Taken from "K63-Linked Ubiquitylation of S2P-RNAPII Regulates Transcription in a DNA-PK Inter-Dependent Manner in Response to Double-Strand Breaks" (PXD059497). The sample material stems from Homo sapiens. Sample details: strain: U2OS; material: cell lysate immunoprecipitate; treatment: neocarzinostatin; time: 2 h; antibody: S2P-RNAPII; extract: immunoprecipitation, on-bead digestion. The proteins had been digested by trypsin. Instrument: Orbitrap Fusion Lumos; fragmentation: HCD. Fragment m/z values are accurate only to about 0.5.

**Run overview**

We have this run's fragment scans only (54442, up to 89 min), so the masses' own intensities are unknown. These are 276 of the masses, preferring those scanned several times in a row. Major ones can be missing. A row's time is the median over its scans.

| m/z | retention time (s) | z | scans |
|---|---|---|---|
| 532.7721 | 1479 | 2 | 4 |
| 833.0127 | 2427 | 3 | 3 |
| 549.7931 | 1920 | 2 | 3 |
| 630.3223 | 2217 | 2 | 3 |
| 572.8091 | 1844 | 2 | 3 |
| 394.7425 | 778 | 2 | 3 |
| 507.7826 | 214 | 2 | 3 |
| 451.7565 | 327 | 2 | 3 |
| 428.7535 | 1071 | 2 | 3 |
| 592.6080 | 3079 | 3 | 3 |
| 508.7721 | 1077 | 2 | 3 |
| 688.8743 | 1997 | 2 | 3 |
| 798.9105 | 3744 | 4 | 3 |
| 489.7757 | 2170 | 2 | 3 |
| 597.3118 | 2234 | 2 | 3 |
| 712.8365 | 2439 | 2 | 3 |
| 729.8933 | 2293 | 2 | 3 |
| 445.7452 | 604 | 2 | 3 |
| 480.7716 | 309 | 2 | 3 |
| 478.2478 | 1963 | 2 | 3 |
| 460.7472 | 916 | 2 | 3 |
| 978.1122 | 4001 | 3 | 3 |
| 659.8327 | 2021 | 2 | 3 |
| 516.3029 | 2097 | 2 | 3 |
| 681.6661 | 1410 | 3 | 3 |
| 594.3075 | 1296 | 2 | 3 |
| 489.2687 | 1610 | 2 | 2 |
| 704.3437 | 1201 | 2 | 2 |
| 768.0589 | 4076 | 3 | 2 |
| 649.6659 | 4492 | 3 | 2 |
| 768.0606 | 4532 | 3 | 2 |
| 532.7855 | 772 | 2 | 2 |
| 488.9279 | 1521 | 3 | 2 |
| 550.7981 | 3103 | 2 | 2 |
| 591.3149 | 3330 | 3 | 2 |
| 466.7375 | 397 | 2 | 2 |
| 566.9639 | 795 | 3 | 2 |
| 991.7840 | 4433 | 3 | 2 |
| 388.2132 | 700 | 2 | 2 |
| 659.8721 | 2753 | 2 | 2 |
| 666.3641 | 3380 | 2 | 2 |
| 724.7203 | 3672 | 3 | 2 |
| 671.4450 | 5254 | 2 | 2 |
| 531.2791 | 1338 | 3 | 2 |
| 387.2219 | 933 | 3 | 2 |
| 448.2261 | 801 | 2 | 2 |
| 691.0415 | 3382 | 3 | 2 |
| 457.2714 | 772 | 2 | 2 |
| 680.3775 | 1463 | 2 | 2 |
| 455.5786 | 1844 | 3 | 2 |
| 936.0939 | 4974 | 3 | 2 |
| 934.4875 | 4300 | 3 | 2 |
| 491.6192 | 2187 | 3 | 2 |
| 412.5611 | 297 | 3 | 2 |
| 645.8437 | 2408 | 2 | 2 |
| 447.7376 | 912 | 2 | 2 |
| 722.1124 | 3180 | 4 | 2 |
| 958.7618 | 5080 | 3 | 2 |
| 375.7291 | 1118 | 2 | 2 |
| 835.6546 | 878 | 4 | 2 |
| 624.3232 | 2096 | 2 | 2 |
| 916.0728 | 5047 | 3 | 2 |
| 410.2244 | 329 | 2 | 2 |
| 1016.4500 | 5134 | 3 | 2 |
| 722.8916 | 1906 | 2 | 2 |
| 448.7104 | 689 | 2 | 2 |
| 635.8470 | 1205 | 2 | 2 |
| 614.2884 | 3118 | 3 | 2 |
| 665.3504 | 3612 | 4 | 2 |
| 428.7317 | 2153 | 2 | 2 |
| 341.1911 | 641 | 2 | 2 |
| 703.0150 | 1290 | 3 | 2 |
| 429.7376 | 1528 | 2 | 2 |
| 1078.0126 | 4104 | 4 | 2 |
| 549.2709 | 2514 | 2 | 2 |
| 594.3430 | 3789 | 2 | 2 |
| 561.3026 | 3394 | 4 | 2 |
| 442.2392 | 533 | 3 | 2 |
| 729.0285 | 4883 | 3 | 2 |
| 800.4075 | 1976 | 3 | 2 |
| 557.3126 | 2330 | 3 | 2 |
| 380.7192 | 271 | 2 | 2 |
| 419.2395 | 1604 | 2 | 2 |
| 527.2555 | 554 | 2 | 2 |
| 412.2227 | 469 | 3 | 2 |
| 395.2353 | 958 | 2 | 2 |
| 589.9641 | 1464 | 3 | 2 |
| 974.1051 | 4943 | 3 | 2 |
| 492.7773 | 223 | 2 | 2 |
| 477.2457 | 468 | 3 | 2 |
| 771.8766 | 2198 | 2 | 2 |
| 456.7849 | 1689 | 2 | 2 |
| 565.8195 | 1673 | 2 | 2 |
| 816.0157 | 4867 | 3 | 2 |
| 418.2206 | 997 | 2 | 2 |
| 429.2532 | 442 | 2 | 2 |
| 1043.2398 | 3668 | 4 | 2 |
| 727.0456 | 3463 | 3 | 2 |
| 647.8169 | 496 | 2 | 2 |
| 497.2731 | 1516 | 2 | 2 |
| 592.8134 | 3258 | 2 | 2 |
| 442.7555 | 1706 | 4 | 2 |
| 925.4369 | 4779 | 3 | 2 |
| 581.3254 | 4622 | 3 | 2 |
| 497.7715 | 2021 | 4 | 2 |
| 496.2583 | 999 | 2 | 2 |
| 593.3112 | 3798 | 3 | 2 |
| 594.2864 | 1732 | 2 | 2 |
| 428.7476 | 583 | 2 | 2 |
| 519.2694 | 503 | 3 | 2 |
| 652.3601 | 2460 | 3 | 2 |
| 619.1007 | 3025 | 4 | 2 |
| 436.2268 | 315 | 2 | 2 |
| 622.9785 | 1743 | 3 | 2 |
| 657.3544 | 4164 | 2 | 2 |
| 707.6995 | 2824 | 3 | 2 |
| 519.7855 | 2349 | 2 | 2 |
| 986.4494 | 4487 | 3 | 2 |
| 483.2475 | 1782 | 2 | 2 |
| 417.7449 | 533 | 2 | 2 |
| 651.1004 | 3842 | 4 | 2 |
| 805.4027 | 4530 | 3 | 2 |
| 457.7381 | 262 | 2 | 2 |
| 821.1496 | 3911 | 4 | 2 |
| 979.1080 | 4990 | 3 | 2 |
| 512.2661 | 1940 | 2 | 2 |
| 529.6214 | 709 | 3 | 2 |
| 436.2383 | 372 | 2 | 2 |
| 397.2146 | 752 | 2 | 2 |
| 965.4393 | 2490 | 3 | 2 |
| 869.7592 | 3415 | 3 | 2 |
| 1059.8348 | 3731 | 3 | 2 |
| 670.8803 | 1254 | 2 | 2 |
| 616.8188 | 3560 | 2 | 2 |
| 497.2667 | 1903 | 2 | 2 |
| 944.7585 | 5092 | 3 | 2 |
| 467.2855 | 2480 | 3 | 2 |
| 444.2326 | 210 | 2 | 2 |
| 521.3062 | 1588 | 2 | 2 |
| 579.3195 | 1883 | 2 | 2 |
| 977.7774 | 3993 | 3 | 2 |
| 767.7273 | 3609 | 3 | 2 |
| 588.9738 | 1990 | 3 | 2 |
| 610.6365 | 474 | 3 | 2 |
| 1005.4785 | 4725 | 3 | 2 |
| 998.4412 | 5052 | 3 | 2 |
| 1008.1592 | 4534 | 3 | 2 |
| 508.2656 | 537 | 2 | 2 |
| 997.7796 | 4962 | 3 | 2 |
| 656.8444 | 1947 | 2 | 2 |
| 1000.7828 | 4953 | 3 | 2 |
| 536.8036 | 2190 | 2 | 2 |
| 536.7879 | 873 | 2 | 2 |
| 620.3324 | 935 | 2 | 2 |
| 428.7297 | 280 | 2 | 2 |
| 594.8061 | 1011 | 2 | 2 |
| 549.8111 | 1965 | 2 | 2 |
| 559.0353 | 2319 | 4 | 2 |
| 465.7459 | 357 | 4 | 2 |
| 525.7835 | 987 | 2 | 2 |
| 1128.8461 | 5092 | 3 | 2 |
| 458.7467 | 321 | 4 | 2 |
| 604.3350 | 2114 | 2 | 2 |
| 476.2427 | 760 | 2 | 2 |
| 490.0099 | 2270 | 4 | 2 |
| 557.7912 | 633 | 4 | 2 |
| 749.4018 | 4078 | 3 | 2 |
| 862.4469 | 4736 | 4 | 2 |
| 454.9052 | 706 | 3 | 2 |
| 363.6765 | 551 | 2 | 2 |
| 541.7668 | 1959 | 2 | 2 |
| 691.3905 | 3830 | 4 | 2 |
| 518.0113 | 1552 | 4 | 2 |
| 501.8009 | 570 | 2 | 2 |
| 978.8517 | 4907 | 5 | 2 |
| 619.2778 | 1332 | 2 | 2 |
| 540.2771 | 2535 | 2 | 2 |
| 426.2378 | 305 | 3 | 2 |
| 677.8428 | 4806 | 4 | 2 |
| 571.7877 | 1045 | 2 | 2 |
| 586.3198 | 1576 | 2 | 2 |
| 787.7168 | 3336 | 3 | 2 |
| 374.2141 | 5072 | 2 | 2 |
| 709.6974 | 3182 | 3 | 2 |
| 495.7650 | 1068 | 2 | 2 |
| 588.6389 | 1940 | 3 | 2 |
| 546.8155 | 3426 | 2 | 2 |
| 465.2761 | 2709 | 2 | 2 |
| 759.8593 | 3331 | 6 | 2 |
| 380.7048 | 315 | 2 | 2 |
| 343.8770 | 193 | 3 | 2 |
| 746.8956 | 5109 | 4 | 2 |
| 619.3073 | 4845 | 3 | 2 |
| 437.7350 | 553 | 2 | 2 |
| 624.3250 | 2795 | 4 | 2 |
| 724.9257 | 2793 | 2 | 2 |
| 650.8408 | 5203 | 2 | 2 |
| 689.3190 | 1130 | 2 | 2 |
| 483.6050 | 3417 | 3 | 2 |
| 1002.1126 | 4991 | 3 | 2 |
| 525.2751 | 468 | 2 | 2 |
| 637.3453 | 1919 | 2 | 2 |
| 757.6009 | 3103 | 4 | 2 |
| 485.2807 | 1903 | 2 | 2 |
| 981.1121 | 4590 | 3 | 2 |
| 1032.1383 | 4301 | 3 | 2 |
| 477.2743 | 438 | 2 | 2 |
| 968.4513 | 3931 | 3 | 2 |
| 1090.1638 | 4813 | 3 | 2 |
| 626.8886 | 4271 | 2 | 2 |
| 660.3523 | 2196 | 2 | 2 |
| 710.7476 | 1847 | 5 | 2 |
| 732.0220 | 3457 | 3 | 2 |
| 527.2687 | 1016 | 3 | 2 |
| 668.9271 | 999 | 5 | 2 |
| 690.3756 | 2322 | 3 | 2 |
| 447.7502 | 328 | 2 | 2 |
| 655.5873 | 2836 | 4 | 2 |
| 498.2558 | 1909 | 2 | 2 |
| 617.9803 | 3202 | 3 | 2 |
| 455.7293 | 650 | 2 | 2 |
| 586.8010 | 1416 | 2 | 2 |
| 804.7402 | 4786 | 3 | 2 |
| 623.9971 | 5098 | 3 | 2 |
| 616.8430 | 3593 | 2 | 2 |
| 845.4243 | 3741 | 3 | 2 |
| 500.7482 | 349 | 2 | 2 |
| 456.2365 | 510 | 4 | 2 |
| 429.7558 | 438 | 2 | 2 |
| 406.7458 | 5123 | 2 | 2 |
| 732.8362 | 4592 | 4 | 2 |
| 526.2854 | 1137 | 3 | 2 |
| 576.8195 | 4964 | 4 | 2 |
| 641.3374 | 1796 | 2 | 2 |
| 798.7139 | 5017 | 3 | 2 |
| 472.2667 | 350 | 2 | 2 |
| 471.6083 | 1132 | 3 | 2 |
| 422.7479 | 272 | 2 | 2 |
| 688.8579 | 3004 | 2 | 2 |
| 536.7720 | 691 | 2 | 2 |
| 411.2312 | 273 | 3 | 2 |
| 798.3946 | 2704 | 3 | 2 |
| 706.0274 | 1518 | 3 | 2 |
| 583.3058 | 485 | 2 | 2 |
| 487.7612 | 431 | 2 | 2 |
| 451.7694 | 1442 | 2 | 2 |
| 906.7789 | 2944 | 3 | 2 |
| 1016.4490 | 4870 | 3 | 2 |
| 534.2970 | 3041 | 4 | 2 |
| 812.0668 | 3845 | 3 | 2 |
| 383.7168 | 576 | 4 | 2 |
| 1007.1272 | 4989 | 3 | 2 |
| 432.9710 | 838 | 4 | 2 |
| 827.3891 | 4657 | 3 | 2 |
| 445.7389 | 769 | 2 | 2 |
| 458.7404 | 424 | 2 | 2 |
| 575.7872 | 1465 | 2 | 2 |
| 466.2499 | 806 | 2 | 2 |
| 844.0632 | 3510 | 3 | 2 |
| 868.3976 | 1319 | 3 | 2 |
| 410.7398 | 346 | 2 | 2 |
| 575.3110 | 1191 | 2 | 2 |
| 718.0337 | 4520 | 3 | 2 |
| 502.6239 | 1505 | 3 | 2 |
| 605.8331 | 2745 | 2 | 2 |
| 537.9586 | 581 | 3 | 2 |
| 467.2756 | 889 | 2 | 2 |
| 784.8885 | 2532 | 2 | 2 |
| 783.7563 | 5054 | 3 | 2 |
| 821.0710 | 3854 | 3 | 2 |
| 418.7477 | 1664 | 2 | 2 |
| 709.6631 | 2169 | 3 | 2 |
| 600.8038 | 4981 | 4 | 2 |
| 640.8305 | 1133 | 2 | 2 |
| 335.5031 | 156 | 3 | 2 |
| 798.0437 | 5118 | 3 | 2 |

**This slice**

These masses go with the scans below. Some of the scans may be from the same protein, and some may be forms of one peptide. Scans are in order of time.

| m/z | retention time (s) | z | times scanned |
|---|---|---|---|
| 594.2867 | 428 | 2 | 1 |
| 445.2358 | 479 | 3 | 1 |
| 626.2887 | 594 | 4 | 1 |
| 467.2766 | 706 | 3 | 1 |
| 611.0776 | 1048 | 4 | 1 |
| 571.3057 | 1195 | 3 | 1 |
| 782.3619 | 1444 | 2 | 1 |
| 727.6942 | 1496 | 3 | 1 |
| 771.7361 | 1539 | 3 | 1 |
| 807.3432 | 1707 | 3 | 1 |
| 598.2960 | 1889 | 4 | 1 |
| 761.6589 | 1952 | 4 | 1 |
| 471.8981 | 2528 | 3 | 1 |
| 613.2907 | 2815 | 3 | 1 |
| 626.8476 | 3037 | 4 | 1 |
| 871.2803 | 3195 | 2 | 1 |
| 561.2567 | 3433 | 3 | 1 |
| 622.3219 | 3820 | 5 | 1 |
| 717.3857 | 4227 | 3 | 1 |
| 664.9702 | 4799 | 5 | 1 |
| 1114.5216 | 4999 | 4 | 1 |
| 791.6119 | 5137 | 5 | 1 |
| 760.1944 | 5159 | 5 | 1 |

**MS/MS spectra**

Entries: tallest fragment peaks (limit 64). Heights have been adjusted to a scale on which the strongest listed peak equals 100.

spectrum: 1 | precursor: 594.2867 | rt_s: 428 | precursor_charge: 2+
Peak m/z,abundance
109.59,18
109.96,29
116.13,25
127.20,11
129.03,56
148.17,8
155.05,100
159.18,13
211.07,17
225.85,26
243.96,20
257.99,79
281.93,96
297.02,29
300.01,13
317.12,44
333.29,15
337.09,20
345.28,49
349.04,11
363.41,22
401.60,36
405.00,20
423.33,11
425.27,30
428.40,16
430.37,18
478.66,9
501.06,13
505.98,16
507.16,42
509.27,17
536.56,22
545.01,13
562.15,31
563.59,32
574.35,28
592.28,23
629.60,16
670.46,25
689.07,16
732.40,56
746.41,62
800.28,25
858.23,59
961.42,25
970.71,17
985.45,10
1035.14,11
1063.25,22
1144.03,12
Fragment assignments: none made
What it could be: unassigned

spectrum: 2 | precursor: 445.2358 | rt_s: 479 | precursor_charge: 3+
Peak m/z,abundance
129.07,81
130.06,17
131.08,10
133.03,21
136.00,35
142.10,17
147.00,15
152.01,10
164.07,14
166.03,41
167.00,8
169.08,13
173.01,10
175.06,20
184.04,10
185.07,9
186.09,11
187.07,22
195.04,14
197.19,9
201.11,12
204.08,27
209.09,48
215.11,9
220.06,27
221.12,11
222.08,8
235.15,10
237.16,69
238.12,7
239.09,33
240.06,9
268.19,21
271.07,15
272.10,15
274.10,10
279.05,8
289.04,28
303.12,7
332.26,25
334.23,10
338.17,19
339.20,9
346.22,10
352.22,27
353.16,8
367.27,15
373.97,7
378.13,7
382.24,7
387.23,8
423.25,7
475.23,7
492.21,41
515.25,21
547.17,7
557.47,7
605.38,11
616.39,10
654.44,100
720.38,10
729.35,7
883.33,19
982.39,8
Fragment assignments:
y1 147.00
y2 204.08
y3 332.26
y4 492.21
y5 605.38
y5^2+ 303.12
y6 720.38
y7 883.33
y8 982.39
y9^3+ 373.97
b2 215.11
b3 352.22
b6 729.35
y1-18 129.07
y2-18 186.09
y4-17 475.23
b3-18 334.23
a4 423.25
a2 or y2-17 187.07
immonium Y 136.00
b3 isotope 353.16
What it could be:
* LTHVYDLC(+57.02)KGK, firm
Source protein: DNA-directed RNA polymerase II subunit RPB1 (POLR2A, P24928)

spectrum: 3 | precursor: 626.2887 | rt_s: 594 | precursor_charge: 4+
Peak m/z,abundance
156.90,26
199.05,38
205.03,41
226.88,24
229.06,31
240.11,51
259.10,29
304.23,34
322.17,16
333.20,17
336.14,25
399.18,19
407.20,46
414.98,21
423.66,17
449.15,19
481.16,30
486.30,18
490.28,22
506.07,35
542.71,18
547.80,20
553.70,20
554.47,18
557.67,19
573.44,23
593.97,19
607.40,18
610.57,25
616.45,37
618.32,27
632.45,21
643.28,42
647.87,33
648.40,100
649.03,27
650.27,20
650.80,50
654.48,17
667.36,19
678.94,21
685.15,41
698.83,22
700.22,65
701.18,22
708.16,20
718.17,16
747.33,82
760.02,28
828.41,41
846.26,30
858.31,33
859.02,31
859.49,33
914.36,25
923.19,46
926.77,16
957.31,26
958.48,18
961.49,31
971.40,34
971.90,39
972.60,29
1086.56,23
Fragment assignments:
y4 449.15
y5 506.07
y6 643.28
y6^2+ 322.17
y7 700.22
y8 828.41
y9 957.31
y11^2+ 593.97
y12^2+ 650.80
y13^2+ 708.16
y15^3+ 553.70
y16^2+ 858.31
y17^2+ 923.19
y18^2+ 971.90
b2 205.03
b3 304.23
y7 isotope 701.18
y9 isotope 958.48
What it could be:
* FGVEQPEGDEDLTKEKGHGGC(+57.02)GR, firm
Source protein: DNA-directed RNA polymerase II subunit RPB1 (POLR2A, P24928)

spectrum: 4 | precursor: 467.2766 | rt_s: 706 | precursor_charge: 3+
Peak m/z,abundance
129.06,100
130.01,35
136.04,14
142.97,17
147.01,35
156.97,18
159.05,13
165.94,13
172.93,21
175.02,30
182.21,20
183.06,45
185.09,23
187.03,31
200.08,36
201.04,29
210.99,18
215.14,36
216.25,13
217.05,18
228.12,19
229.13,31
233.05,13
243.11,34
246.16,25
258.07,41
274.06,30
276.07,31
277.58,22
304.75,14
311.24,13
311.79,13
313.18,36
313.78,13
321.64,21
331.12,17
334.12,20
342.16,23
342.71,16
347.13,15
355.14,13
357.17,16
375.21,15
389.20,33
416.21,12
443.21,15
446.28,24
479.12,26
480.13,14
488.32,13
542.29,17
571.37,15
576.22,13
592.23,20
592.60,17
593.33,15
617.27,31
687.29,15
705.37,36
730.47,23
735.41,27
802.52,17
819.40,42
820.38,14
Fragment assignments:
y1 147.01
y2 276.07
y3 389.20
y4 488.32
y5 617.27
y6 730.47
b2 200.08
b4^2+ 229.13
y1-18 129.06
b2-17 183.06
What it could be:
* KAKQDVIEVIEK, firm
Source protein: DNA-directed RNA polymerase II subunit RPB1 (POLR2A, P24928)

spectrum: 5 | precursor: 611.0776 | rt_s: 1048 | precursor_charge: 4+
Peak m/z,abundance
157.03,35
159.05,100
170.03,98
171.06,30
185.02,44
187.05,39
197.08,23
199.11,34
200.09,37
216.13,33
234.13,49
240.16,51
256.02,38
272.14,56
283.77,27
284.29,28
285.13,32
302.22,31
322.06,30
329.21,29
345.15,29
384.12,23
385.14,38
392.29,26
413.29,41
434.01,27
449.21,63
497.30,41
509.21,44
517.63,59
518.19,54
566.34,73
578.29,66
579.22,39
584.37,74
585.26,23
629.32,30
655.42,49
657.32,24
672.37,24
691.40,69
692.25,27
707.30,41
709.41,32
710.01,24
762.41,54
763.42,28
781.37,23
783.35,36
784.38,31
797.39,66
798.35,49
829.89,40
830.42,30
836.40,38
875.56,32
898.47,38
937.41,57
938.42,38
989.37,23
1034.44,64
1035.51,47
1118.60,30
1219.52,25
Fragment assignments:
y2 234.13
y4 449.21
y5 578.29
y6 691.40
y7 762.41
y8 875.56
y10 1118.60
y14^2+ 781.37
y15^2+ 829.89
b4 384.12
b5 497.30
b6 584.37
b7 655.42
b8 783.35
b8^2+ 392.29
y3-17 345.15
b6-18 566.34
b6-18^2+ 283.77
b6 isotope 585.26
y6 isotope 692.25
y7 isotope 763.42
What it could be:
* KTGPLSAQPSVEKENLAIESQSK, firm
Source protein: Centromere protein U (CENPU, Q71F23)

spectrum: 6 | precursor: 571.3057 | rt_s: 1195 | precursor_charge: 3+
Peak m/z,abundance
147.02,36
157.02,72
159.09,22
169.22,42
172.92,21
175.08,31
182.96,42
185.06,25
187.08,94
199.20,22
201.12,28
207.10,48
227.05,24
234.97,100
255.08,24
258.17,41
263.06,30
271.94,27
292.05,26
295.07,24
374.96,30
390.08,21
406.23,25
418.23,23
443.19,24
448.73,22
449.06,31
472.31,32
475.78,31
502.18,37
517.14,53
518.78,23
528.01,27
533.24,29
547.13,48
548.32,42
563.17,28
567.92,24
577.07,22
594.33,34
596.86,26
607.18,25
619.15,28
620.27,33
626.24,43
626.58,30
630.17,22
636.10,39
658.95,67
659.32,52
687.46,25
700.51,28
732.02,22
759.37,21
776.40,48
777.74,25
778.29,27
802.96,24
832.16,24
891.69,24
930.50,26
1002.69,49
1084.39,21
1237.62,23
Fragment assignments:
y1 147.02
y14^2+ 777.74
y14^3+ 518.78
b2 159.09
b5 517.14
b9^2+ 475.78
b11^2+ 563.17
b12 1237.62
b12^2+ 619.15
b3-18 271.94
What it could be:
* ASMNLSQAFSSLKSLK, speculative
Source protein: Toll-like receptor 7 (TLR7, Q9NYK1), if the peptide is right

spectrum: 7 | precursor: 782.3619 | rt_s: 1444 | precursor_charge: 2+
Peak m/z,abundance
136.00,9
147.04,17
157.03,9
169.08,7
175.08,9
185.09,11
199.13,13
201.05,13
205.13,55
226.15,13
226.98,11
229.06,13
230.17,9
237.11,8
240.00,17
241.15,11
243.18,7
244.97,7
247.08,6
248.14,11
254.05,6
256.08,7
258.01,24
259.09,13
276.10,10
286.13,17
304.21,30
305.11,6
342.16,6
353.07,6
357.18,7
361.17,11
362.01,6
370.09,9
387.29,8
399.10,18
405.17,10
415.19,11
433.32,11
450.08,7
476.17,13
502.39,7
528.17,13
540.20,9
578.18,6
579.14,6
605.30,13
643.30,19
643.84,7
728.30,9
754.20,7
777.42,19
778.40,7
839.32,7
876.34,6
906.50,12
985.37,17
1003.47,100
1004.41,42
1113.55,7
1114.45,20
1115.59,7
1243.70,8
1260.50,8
Relative to scan 3, the neutral mass is about 938.42 Da lighter. Shared peaks include scan 3's b2 and b3. Moved by the same mass, divided by the ion's charge: that scan's y18^2+ to 502.39 (y9^2+ here).
Fragment assignments:
y1 147.04
y2 248.14
y3 361.17
y4 476.17
y5 605.30
y7 777.42
y8 906.50
y9 1003.47
y9^2+ 502.39
y11 1260.50
b2 205.13
b3 304.21
b4 433.32
y10-18 1113.55
y10-17 1114.45
b3-18 286.13
b4-18 415.19
a3 276.10
a4 405.17
y7 isotope 778.40
y9 isotope 1004.41
y10-17 isotope 1115.59
What it could be:
* FGVEQPEGDEDLTK, firm
Source protein: DNA-directed RNA polymerase II subunit RPB1 (POLR2A, P24928)

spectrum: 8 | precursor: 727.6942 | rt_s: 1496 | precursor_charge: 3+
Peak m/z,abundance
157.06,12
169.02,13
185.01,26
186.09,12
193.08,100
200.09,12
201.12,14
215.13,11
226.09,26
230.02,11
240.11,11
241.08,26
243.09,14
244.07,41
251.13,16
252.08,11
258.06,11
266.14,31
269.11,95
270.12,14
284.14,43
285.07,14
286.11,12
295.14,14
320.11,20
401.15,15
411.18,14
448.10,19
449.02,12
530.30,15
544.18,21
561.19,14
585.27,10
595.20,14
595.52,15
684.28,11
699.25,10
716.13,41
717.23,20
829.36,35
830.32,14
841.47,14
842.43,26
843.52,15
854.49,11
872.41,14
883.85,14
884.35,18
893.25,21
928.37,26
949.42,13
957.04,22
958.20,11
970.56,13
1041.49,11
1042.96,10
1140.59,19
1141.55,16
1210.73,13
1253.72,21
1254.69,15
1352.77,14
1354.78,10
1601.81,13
Fragment assignments:
y2 284.14
y9 1140.59
y10 1253.72
y11 1352.77
y15^3+ 585.27
y16^2+ 957.04
b2 269.11
b3^2+ 215.13
b4 544.18
b6 716.13
b7 829.36
b8 928.37
b9 1041.49
b14^2+ 842.43
b15^2+ 893.25
b16^2+ 949.42
y2-18 266.14
b2-18 251.13
b3-18 411.18
a2 241.08
a3 401.15
b6 isotope 717.23
b7 isotope 830.32
y9 isotope 1141.55
y10 isotope 1254.69
What it could be:
* HMC(+57.02)DGDIVIFNRQPTLHK, firm
Source protein: DNA-directed RNA polymerase II subunit RPB1 (POLR2A, P24928)

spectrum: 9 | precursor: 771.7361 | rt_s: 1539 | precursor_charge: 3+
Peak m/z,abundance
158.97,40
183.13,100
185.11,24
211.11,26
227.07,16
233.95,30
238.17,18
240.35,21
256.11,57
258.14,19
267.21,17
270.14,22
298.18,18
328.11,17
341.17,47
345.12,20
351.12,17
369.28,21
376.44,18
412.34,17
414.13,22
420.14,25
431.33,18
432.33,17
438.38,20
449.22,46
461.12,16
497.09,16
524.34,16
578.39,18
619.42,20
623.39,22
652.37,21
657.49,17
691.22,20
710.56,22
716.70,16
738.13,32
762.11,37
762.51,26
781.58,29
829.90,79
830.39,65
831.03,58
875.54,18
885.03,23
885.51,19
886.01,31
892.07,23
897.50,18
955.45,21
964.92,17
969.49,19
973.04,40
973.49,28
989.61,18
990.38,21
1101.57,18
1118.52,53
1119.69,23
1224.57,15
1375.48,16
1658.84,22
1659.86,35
Against scan 5, this peptide measures about 128.09 Da lighter. Recurring here: scan 5's y4, y5, y6, y7, y8, y10, y14^2+ and y15^2+. Shifted by that mass: scan 5's b4 to 256.11 (b3 here), b5 to 369.28 (b4 here).
Fragment assignments:
y2 233.95
y4 449.22
y5 578.39
y6 691.22
y7 762.11
y8 875.54
y9 989.61
y10 1118.52
y12 1375.48
y14^2+ 781.58
y15 1658.84
y15^2+ 829.90
y18^2+ 973.04
b2 158.97
b3 256.11
b4 369.28
y3-17 345.12
y10-17 1101.57
y16-18^2+ 885.03
b3-18 238.17
b4-18 351.12
a4 341.17
y8^2+ or b5-18 438.38
y13^2+ or y21^3+ 738.13
y10 isotope 1119.69
What it could be:
* TGPLSAQPSVEKENLAIESQSK, firm
Source protein: Centromere protein U (CENPU, Q71F23)

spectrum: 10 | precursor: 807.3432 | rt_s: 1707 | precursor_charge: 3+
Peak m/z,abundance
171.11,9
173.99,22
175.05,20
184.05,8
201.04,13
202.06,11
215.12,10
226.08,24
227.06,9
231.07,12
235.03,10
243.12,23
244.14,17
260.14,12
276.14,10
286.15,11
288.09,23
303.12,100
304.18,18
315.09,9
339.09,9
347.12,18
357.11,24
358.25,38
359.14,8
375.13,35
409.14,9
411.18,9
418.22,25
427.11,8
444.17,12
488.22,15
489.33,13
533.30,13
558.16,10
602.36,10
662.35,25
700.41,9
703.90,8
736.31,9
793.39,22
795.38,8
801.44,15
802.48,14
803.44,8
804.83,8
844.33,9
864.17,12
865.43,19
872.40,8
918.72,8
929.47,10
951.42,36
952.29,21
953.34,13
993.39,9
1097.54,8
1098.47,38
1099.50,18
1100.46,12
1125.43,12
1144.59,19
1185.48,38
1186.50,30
Fragment assignments:
y2 303.12
y3 418.22
y4 533.30
y5 662.35
y6 793.39
y8 951.42
y9 1098.47
y10 1185.48
b1 173.99
b2 288.09
b3 375.13
b8 993.39
y2-17 286.15
b3-18 357.11
a2 260.14
a3 347.12
prec-18^3+ 801.44
y8 isotope 952.29
y9 isotope 1099.50
y10 isotope 1186.50
What it could be:
* (+42.01)-MNSMKTEENKSFSAMEDDQR, firm
Source protein: Serine protease FAM111B (FAM111B, Q6SJ93)

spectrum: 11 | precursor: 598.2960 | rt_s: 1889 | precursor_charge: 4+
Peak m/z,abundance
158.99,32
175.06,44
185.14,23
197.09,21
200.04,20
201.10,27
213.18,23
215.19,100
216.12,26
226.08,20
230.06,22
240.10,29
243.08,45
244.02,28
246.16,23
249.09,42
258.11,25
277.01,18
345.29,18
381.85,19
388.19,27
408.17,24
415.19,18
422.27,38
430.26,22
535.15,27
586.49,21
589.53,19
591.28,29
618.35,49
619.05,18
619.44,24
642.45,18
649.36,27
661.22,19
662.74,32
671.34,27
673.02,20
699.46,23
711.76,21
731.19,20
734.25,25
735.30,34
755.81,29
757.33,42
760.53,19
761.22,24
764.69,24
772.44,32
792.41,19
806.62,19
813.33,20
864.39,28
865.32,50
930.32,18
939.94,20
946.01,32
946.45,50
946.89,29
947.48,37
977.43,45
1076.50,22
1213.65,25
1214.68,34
Fragment assignments:
y8 977.43
y9 1076.50
y10 1213.65
y11^2+ 671.34
y14^2+ 864.39
y15^2+ 946.45
b3 258.11
b10^2+ 589.53
b16^2+ 930.32
b3-18 240.10
a3 230.06
y6 or b7 734.25
y12^2+ or b13^2+ 764.69
immonium W 158.99
What it could be:
* SGLELYAEWKHVNEDSQEKK, firm
Source protein: DNA-directed RNA polymerase II subunit RPB1 (POLR2A, P24928)

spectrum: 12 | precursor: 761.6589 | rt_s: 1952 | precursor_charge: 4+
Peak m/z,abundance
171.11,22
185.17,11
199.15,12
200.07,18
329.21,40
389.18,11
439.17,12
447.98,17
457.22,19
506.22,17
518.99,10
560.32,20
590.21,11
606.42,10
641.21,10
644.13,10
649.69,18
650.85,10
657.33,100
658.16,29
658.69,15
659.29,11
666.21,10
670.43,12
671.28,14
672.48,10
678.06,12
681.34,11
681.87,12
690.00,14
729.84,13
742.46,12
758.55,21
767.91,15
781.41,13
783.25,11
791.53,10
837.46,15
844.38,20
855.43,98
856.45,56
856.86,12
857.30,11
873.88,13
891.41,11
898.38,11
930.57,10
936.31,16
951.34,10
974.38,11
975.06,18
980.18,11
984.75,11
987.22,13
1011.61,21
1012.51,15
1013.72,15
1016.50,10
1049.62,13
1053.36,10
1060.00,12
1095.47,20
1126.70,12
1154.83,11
Fragment assignments:
y3 389.18
y5 560.32
y6 657.33
y6^2+ 329.21
y7 758.55
y8 855.43
b2 200.07
b6 670.43
b9 1011.61
y8-18 837.46
y6 isotope 658.16
y8 isotope 856.45
b9 isotope 1012.51
What it could be:
* KAKQDVIEVIEKAHNNELEPTPGNTLR, firm
Source protein: DNA-directed RNA polymerase II subunit RPB1 (POLR2A, P24928)

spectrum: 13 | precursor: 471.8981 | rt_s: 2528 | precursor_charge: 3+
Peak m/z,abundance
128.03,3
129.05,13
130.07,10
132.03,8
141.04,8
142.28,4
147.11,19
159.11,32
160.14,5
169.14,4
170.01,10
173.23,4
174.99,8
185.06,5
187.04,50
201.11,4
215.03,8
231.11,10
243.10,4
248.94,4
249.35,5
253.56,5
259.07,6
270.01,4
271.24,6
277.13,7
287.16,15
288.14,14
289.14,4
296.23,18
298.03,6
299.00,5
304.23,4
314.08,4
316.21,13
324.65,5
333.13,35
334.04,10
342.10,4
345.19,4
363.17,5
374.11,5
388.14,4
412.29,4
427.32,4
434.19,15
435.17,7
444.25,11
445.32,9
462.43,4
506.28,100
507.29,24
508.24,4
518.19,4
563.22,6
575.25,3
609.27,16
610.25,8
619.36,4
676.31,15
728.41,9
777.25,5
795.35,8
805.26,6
Fragment assignments:
y1 147.11
y2 333.13
y4 609.27
y6 795.35
b2 304.23
b4 506.28
b5 619.36
b6 676.31
y1-18 129.05
y2-17 316.21
y3-18 444.25
b2-17 287.16
b3-17 374.11
a3 363.17
immonium W 159.11
b4 isotope 507.29
y4 isotope 610.25
What it could be:
* FRSDIGEFEWK, firm
Source protein: Serine protease FAM111B (FAM111B, Q6SJ93)

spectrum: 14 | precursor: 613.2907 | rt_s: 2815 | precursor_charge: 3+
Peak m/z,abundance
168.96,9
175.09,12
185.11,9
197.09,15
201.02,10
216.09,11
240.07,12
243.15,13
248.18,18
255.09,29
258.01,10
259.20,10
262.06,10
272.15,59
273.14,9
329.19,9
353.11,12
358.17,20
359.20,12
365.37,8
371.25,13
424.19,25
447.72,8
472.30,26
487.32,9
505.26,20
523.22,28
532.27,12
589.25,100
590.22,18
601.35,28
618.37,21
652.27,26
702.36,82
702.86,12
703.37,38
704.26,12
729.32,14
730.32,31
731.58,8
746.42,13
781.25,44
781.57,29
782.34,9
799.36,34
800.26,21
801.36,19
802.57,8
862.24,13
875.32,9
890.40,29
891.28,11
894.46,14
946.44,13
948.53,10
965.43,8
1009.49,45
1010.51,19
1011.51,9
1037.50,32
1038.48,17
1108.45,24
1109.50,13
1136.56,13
Fragment assignments:
y1 175.09
y2 272.15
y4 532.27
y5 589.25
y6 702.36
y8 948.53
y9 1108.45
b4 472.30
b5 601.35
b6 730.32
b7 890.40
b8 1037.50
b9 1136.56
y2-17 255.09
a3 329.19
y5 isotope 590.22
b7 isotope 891.28
b8 isotope 1038.48
y9 isotope 1109.50
What it could be:
* RISDEEC(+57.02)FVLGMEPR, firm
Source protein: DNA-directed RNA polymerase II subunit RPB1 (POLR2A, P24928)

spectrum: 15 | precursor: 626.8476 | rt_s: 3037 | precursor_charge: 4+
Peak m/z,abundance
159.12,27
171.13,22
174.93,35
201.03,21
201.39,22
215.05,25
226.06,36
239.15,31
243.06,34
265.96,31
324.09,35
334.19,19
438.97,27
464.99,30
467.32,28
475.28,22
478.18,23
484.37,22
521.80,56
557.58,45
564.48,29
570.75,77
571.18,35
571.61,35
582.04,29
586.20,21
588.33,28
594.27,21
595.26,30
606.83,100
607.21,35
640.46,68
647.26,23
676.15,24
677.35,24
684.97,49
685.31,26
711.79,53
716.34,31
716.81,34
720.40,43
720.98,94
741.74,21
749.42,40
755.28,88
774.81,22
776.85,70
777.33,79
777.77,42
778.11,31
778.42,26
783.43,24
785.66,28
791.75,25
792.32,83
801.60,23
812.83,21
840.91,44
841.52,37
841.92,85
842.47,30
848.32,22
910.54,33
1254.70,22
Fragment assignments:
y1 174.93
y11^2+ 684.97
y12^2+ 720.40
y13^2+ 777.33
y14^2+ 840.91
y15^3+ 606.83
y16^3+ 640.46
y18^3+ 716.81
b2 243.06
b5 586.20
y6-17 783.43
y11-18^2+ 676.15
a2 215.05
What it could be:
* NQDDLTHKLADIVKINNQLRR, firm
Source protein: DNA-directed RNA polymerase II subunit RPB1 (POLR2A, P24928)

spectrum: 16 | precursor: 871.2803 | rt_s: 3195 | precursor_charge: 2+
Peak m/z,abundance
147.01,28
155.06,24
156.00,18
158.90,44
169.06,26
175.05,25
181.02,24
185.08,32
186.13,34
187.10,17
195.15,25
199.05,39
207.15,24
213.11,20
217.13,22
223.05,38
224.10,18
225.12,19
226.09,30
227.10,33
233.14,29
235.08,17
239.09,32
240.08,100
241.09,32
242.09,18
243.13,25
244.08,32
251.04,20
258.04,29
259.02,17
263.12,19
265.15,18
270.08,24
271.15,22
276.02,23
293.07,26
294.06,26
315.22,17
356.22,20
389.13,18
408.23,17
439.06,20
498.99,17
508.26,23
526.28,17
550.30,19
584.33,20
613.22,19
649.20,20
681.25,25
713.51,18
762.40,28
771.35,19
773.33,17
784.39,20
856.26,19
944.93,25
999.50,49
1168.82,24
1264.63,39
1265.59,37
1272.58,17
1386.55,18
Fragment assignments: none made
What it could be: no reliable match

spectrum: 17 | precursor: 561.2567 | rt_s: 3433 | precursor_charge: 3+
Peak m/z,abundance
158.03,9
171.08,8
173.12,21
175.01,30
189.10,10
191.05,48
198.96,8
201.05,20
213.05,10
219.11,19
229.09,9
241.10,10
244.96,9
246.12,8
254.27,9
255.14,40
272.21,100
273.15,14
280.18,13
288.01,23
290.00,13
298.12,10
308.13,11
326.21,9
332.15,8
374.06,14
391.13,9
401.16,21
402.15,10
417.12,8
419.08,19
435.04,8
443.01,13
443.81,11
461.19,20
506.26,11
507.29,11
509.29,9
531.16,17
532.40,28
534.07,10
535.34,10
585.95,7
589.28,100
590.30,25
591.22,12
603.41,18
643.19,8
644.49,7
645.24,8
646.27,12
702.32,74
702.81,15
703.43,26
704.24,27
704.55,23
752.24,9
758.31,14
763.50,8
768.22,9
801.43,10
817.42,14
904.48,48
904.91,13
Relative to scan 14, the neutral mass is about 156.10 Da lighter. Shared peaks include that scan's y1, y2, y4, y5 and y6.
Fragment assignments:
y1 175.01
y2 272.21
y4 532.40
y5 589.28
y6 702.32
y7 801.43
b2 201.05
y2-17 255.14
b3-18 298.12
a2 173.12
y3 or y7^2+ 401.16
y5 isotope 590.30
What it could be:
* ISDEEC(+57.02)FVLGMEPR, firm
Source protein: DNA-directed RNA polymerase II subunit RPB1 (POLR2A, P24928)

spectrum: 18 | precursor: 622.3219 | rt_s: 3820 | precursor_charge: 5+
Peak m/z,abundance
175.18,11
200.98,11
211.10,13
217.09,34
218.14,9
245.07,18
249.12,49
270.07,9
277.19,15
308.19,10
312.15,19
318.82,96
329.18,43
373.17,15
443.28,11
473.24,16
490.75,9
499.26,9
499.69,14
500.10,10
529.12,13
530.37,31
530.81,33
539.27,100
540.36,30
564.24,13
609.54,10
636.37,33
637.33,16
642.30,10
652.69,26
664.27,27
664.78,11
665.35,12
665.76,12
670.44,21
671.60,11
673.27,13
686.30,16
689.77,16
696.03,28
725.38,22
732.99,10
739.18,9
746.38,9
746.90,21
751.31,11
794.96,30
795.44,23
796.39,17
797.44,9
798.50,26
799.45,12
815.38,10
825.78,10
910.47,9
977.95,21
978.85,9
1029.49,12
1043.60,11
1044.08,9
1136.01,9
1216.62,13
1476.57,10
Fragment assignments:
y1 175.18
y3 329.18
y5 539.27
y6 636.37
y6^2+ 318.82
y7 751.31
b6 670.44
b7 798.50
b9^2+ 499.26
b17^2+ 977.95
b17^3+ 652.69
b20^2+ 1136.01
y3-17 312.15
b2-17 211.10
y5 isotope 540.36
y6 isotope 637.33
b6 isotope 671.60
What it could be:
* ARELTVQKAEALMRELDEEGSDPPLPGR, good
Source protein: Protein cholesin (CHLSN, Q9BRJ6)

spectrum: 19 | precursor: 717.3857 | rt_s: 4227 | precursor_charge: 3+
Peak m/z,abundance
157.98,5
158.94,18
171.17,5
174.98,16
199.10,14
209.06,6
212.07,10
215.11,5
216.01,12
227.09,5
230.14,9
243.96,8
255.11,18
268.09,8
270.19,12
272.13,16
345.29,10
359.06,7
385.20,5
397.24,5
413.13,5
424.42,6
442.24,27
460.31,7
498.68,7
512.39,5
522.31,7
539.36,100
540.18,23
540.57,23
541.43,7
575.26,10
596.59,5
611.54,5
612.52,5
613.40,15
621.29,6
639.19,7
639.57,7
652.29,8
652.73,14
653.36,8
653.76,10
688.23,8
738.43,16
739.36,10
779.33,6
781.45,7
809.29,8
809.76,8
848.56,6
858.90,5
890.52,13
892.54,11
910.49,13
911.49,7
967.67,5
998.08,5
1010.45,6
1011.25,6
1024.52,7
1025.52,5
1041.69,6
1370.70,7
Fragment assignments:
y1 174.98
y2 272.13
y3 385.20
y4 442.24
y5 539.36
y5^2+ 270.19
y6 652.29
y7 781.45
b2 227.09
b6 738.43
b8 910.49
y1-17 157.98
y2-17 255.11
y5-17 522.31
b2-18 209.06
b8-18 892.54
b9-17 1024.52
b9-18^2+ 512.39
a2 199.10
y5 isotope 540.18
b6 isotope 739.36
b8 isotope 911.49
b9-17 isotope 1025.52
What it could be:
* LLQFHVATMVDNELPGLPR, firm
Source protein: DNA-directed RNA polymerase II subunit RPB1 (POLR2A, P24928)

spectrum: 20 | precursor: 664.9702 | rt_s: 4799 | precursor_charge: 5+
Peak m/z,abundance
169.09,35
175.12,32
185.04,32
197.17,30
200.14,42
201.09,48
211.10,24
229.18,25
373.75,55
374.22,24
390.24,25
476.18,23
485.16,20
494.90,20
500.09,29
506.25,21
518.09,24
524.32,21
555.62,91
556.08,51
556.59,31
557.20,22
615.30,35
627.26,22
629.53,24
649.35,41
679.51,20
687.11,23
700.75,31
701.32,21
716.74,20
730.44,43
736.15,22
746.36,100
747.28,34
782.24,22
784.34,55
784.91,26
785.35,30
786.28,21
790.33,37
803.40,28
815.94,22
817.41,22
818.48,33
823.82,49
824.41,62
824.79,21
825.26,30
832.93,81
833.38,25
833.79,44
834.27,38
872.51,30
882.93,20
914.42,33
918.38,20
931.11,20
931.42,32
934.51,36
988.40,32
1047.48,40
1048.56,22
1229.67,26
Fragment assignments:
y1 175.12
y4 390.24
y6 649.35
y9 918.38
y13^2+ 679.51
y14^2+ 736.15
y15^2+ 784.34
y16^2+ 832.93
y17^2+ 882.93
y18^2+ 931.42
b6 803.40
b7 934.51
b8 1047.48
b8^2+ 524.32
y2-17 229.18
b3-17 374.22
b10-18 1229.67
b8 isotope 1048.56
What it could be:
* YARPEWMIVTVLPVPPLSVRPAVVMQGSAR isolated at M+1, firm
Source protein: DNA-directed RNA polymerase II subunit RPB1 (POLR2A, P24928)

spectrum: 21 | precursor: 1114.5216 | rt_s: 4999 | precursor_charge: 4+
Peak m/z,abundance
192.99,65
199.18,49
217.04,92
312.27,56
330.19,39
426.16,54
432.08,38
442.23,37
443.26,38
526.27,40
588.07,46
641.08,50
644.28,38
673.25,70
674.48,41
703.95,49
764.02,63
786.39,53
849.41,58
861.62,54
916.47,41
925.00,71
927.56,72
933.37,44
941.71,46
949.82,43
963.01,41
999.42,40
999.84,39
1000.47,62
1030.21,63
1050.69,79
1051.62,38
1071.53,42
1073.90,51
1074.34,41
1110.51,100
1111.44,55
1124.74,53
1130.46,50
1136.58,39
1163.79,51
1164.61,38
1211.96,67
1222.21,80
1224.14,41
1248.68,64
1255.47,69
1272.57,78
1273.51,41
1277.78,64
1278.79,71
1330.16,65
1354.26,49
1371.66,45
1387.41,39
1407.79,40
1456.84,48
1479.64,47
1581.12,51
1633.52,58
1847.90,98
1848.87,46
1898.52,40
Fragment assignments:
y3 432.08
y5 673.25
y6 786.39
y7 949.82
y8 1050.69
y9 1163.79
y10 1278.79
y11 1407.79
y20^2+ 1222.21
y21^2+ 1272.57
y22^2+ 1330.16
y27^2+ 1581.12
y25^2+ or b13-18 1479.64
y8 isotope 1051.62
y9 isotope 1164.61
What it could be:
* GYFNEELSEILSDPSDDTKGFFDPNTEEN(+0.98)LTYLQLKER, tentative
* GYFNEELSEILSDPSDDTKGFFDPN(+0.98)TEENLTYLQLKER, speculative
Too few site-determining ions to place the modification firmly.
Source protein: Desmoplakin (DSP, P15924), if the peptide is right

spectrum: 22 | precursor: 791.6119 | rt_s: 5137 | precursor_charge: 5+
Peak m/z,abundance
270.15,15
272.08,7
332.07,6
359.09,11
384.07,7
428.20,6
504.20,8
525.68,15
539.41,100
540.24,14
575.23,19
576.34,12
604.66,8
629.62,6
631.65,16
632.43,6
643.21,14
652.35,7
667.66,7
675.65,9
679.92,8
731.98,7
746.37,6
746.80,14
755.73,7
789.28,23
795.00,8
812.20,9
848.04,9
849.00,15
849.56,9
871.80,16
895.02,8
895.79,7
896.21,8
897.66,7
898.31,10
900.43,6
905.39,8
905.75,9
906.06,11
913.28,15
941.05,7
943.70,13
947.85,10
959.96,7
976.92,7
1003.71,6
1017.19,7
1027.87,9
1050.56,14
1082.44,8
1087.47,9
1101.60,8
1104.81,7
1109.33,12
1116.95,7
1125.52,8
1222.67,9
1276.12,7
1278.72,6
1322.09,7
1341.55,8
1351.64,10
Against scan 19, this peptide measures about 1803.89 Da heavier. Recurring here: scan 19's y2, y5, y5^2+ and y6.
Fragment assignments:
y2 272.08
y5 539.41
y5^2+ 270.15
y6 652.35
y10 1109.33
y12 1341.55
b5 643.21
b9 913.28
b10 1050.56
b10^2+ 525.68
b11^2+ 575.23
b12^2+ 631.65
b14^2+ 731.98
b15^2+ 789.28
b24^3+ 871.80
b25^3+ 905.75
y24^3+ or y16^2+ 898.31
y5 isotope 540.24
What it could be:
* RNEQN(+0.98)GAAAHVIAEDVKLLQFHVATMVDNELPGLPR, fair
* RN(+0.98)EQNGAAAHVIAEDVKLLQFHVATMVDNELPGLPR, speculative
Too few site-determining ions to place the modification firmly.
Source protein: DNA-directed RNA polymerase II subunit RPB1 (POLR2A, P24928)

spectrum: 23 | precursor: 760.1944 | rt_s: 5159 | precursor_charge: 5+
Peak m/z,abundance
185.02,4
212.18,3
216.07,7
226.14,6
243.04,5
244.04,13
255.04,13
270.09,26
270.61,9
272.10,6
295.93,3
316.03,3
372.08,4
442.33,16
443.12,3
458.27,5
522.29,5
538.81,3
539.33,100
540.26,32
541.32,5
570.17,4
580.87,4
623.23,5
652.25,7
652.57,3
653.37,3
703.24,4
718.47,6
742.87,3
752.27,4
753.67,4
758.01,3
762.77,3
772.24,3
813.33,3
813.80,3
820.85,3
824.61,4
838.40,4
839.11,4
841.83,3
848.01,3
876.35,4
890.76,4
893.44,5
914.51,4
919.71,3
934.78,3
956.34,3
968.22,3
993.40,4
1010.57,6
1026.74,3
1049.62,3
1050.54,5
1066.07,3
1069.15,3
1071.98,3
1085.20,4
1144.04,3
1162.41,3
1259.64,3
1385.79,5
Relative to scan 19, this peptide measures about 1646.80 Da heavier. Shared peaks include scan 19's y2, y4, y5, y5^2+ and y6.
Fragment assignments:
y2 272.10
y4 442.33
y5 539.33
y5^2+ 270.09
y6 652.57
y9 1010.57
b2 244.04
b3 372.08
b9 893.44
y2-17 255.04
y5-17 522.29
b2-18 226.14
b9-17 876.35
a2 216.07
y5 isotope 540.26
What it could be:
* NEQNGAAAHVIAEDVKLLQFHVATMVDNELPGLPR, good
Source protein: DNA-directed RNA polymerase II subunit RPB1 (POLR2A, P24928)

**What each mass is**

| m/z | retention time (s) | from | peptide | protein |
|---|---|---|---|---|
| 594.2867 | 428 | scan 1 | unassigned | - |
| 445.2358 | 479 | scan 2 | LTHVYDLC(+57.02)KGK | POLR2A |
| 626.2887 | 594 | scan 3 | FGVEQPEGDEDLTKEKGHGGC(+57.02)GR | POLR2A |
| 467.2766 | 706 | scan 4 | KAKQDVIEVIEK | POLR2A |
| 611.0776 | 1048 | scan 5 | KTGPLSAQPSVEKENLAIESQSK | CENPU |
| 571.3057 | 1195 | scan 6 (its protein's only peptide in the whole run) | ASMNLSQAFSSLKSLK (only a guess) | TLR7, if the peptide is right (rests on one peptide) |
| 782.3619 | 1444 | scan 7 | FGVEQPEGDEDLTK | POLR2A |
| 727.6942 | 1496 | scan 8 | HMC(+57.02)DGDIVIFNRQPTLHK | POLR2A |
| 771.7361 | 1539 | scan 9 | TGPLSAQPSVEKENLAIESQSK | CENPU |
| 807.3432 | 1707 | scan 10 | (+42.01)-MNSMKTEENKSFSAMEDDQR | FAM111B |
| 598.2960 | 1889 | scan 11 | SGLELYAEWKHVNEDSQEKK | POLR2A |
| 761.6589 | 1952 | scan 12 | KAKQDVIEVIEKAHNNELEPTPGNTLR | POLR2A |
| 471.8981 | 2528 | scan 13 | FRSDIGEFEWK | FAM111B |
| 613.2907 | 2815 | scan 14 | RISDEEC(+57.02)FVLGMEPR | POLR2A |
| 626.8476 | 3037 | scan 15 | NQDDLTHKLADIVKINNQLRR | POLR2A |
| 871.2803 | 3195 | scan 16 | unassigned | - |
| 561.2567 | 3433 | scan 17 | ISDEEC(+57.02)FVLGMEPR | POLR2A |
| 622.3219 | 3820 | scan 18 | ARELTVQKAEALMRELDEEGSDPPLPGR | CHLSN |
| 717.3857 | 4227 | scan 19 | LLQFHVATMVDNELPGLPR | POLR2A |
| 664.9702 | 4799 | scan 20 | YARPEWMIVTVLPVPPLSVRPAVVMQGSAR isolated at M+1 | POLR2A |
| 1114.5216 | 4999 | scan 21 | GYFNEELSEILSDPSDDTKGFFDPNTEEN(+0.98)LTYLQLKER (uncertain) | DSP, if the peptide is right |
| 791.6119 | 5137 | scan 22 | RNEQN(+0.98)GAAAHVIAEDVKLLQFHVATMVDNELPGLPR (site uncertain) | POLR2A |
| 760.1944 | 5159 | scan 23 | NEQNGAAAHVIAEDVKLLQFHVATMVDNELPGLPR | POLR2A |

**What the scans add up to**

- Scans 2, 3, 4, 7, 8, 11, 12, 14, 15, 17, 19, 20, 22 and 23: 14 peptides of DNA-directed RNA polymerase II subunit RPB1 (POLR2A, P24928). These scans cover residues 141-151, 164-186, 194-213, 227-327, 449-466 and 708-734 of its 1970 residues.
- Scans 5 and 9: 2 peptides of Centromere protein U (CENPU, Q71F23). These scans cover residues 185-207 of its 418 residues.
- Scans 10 and 13: 2 peptides of Serine protease FAM111B (FAM111B, Q6SJ93). These scans cover residues 1-20 and 231-241 of its 734 residues.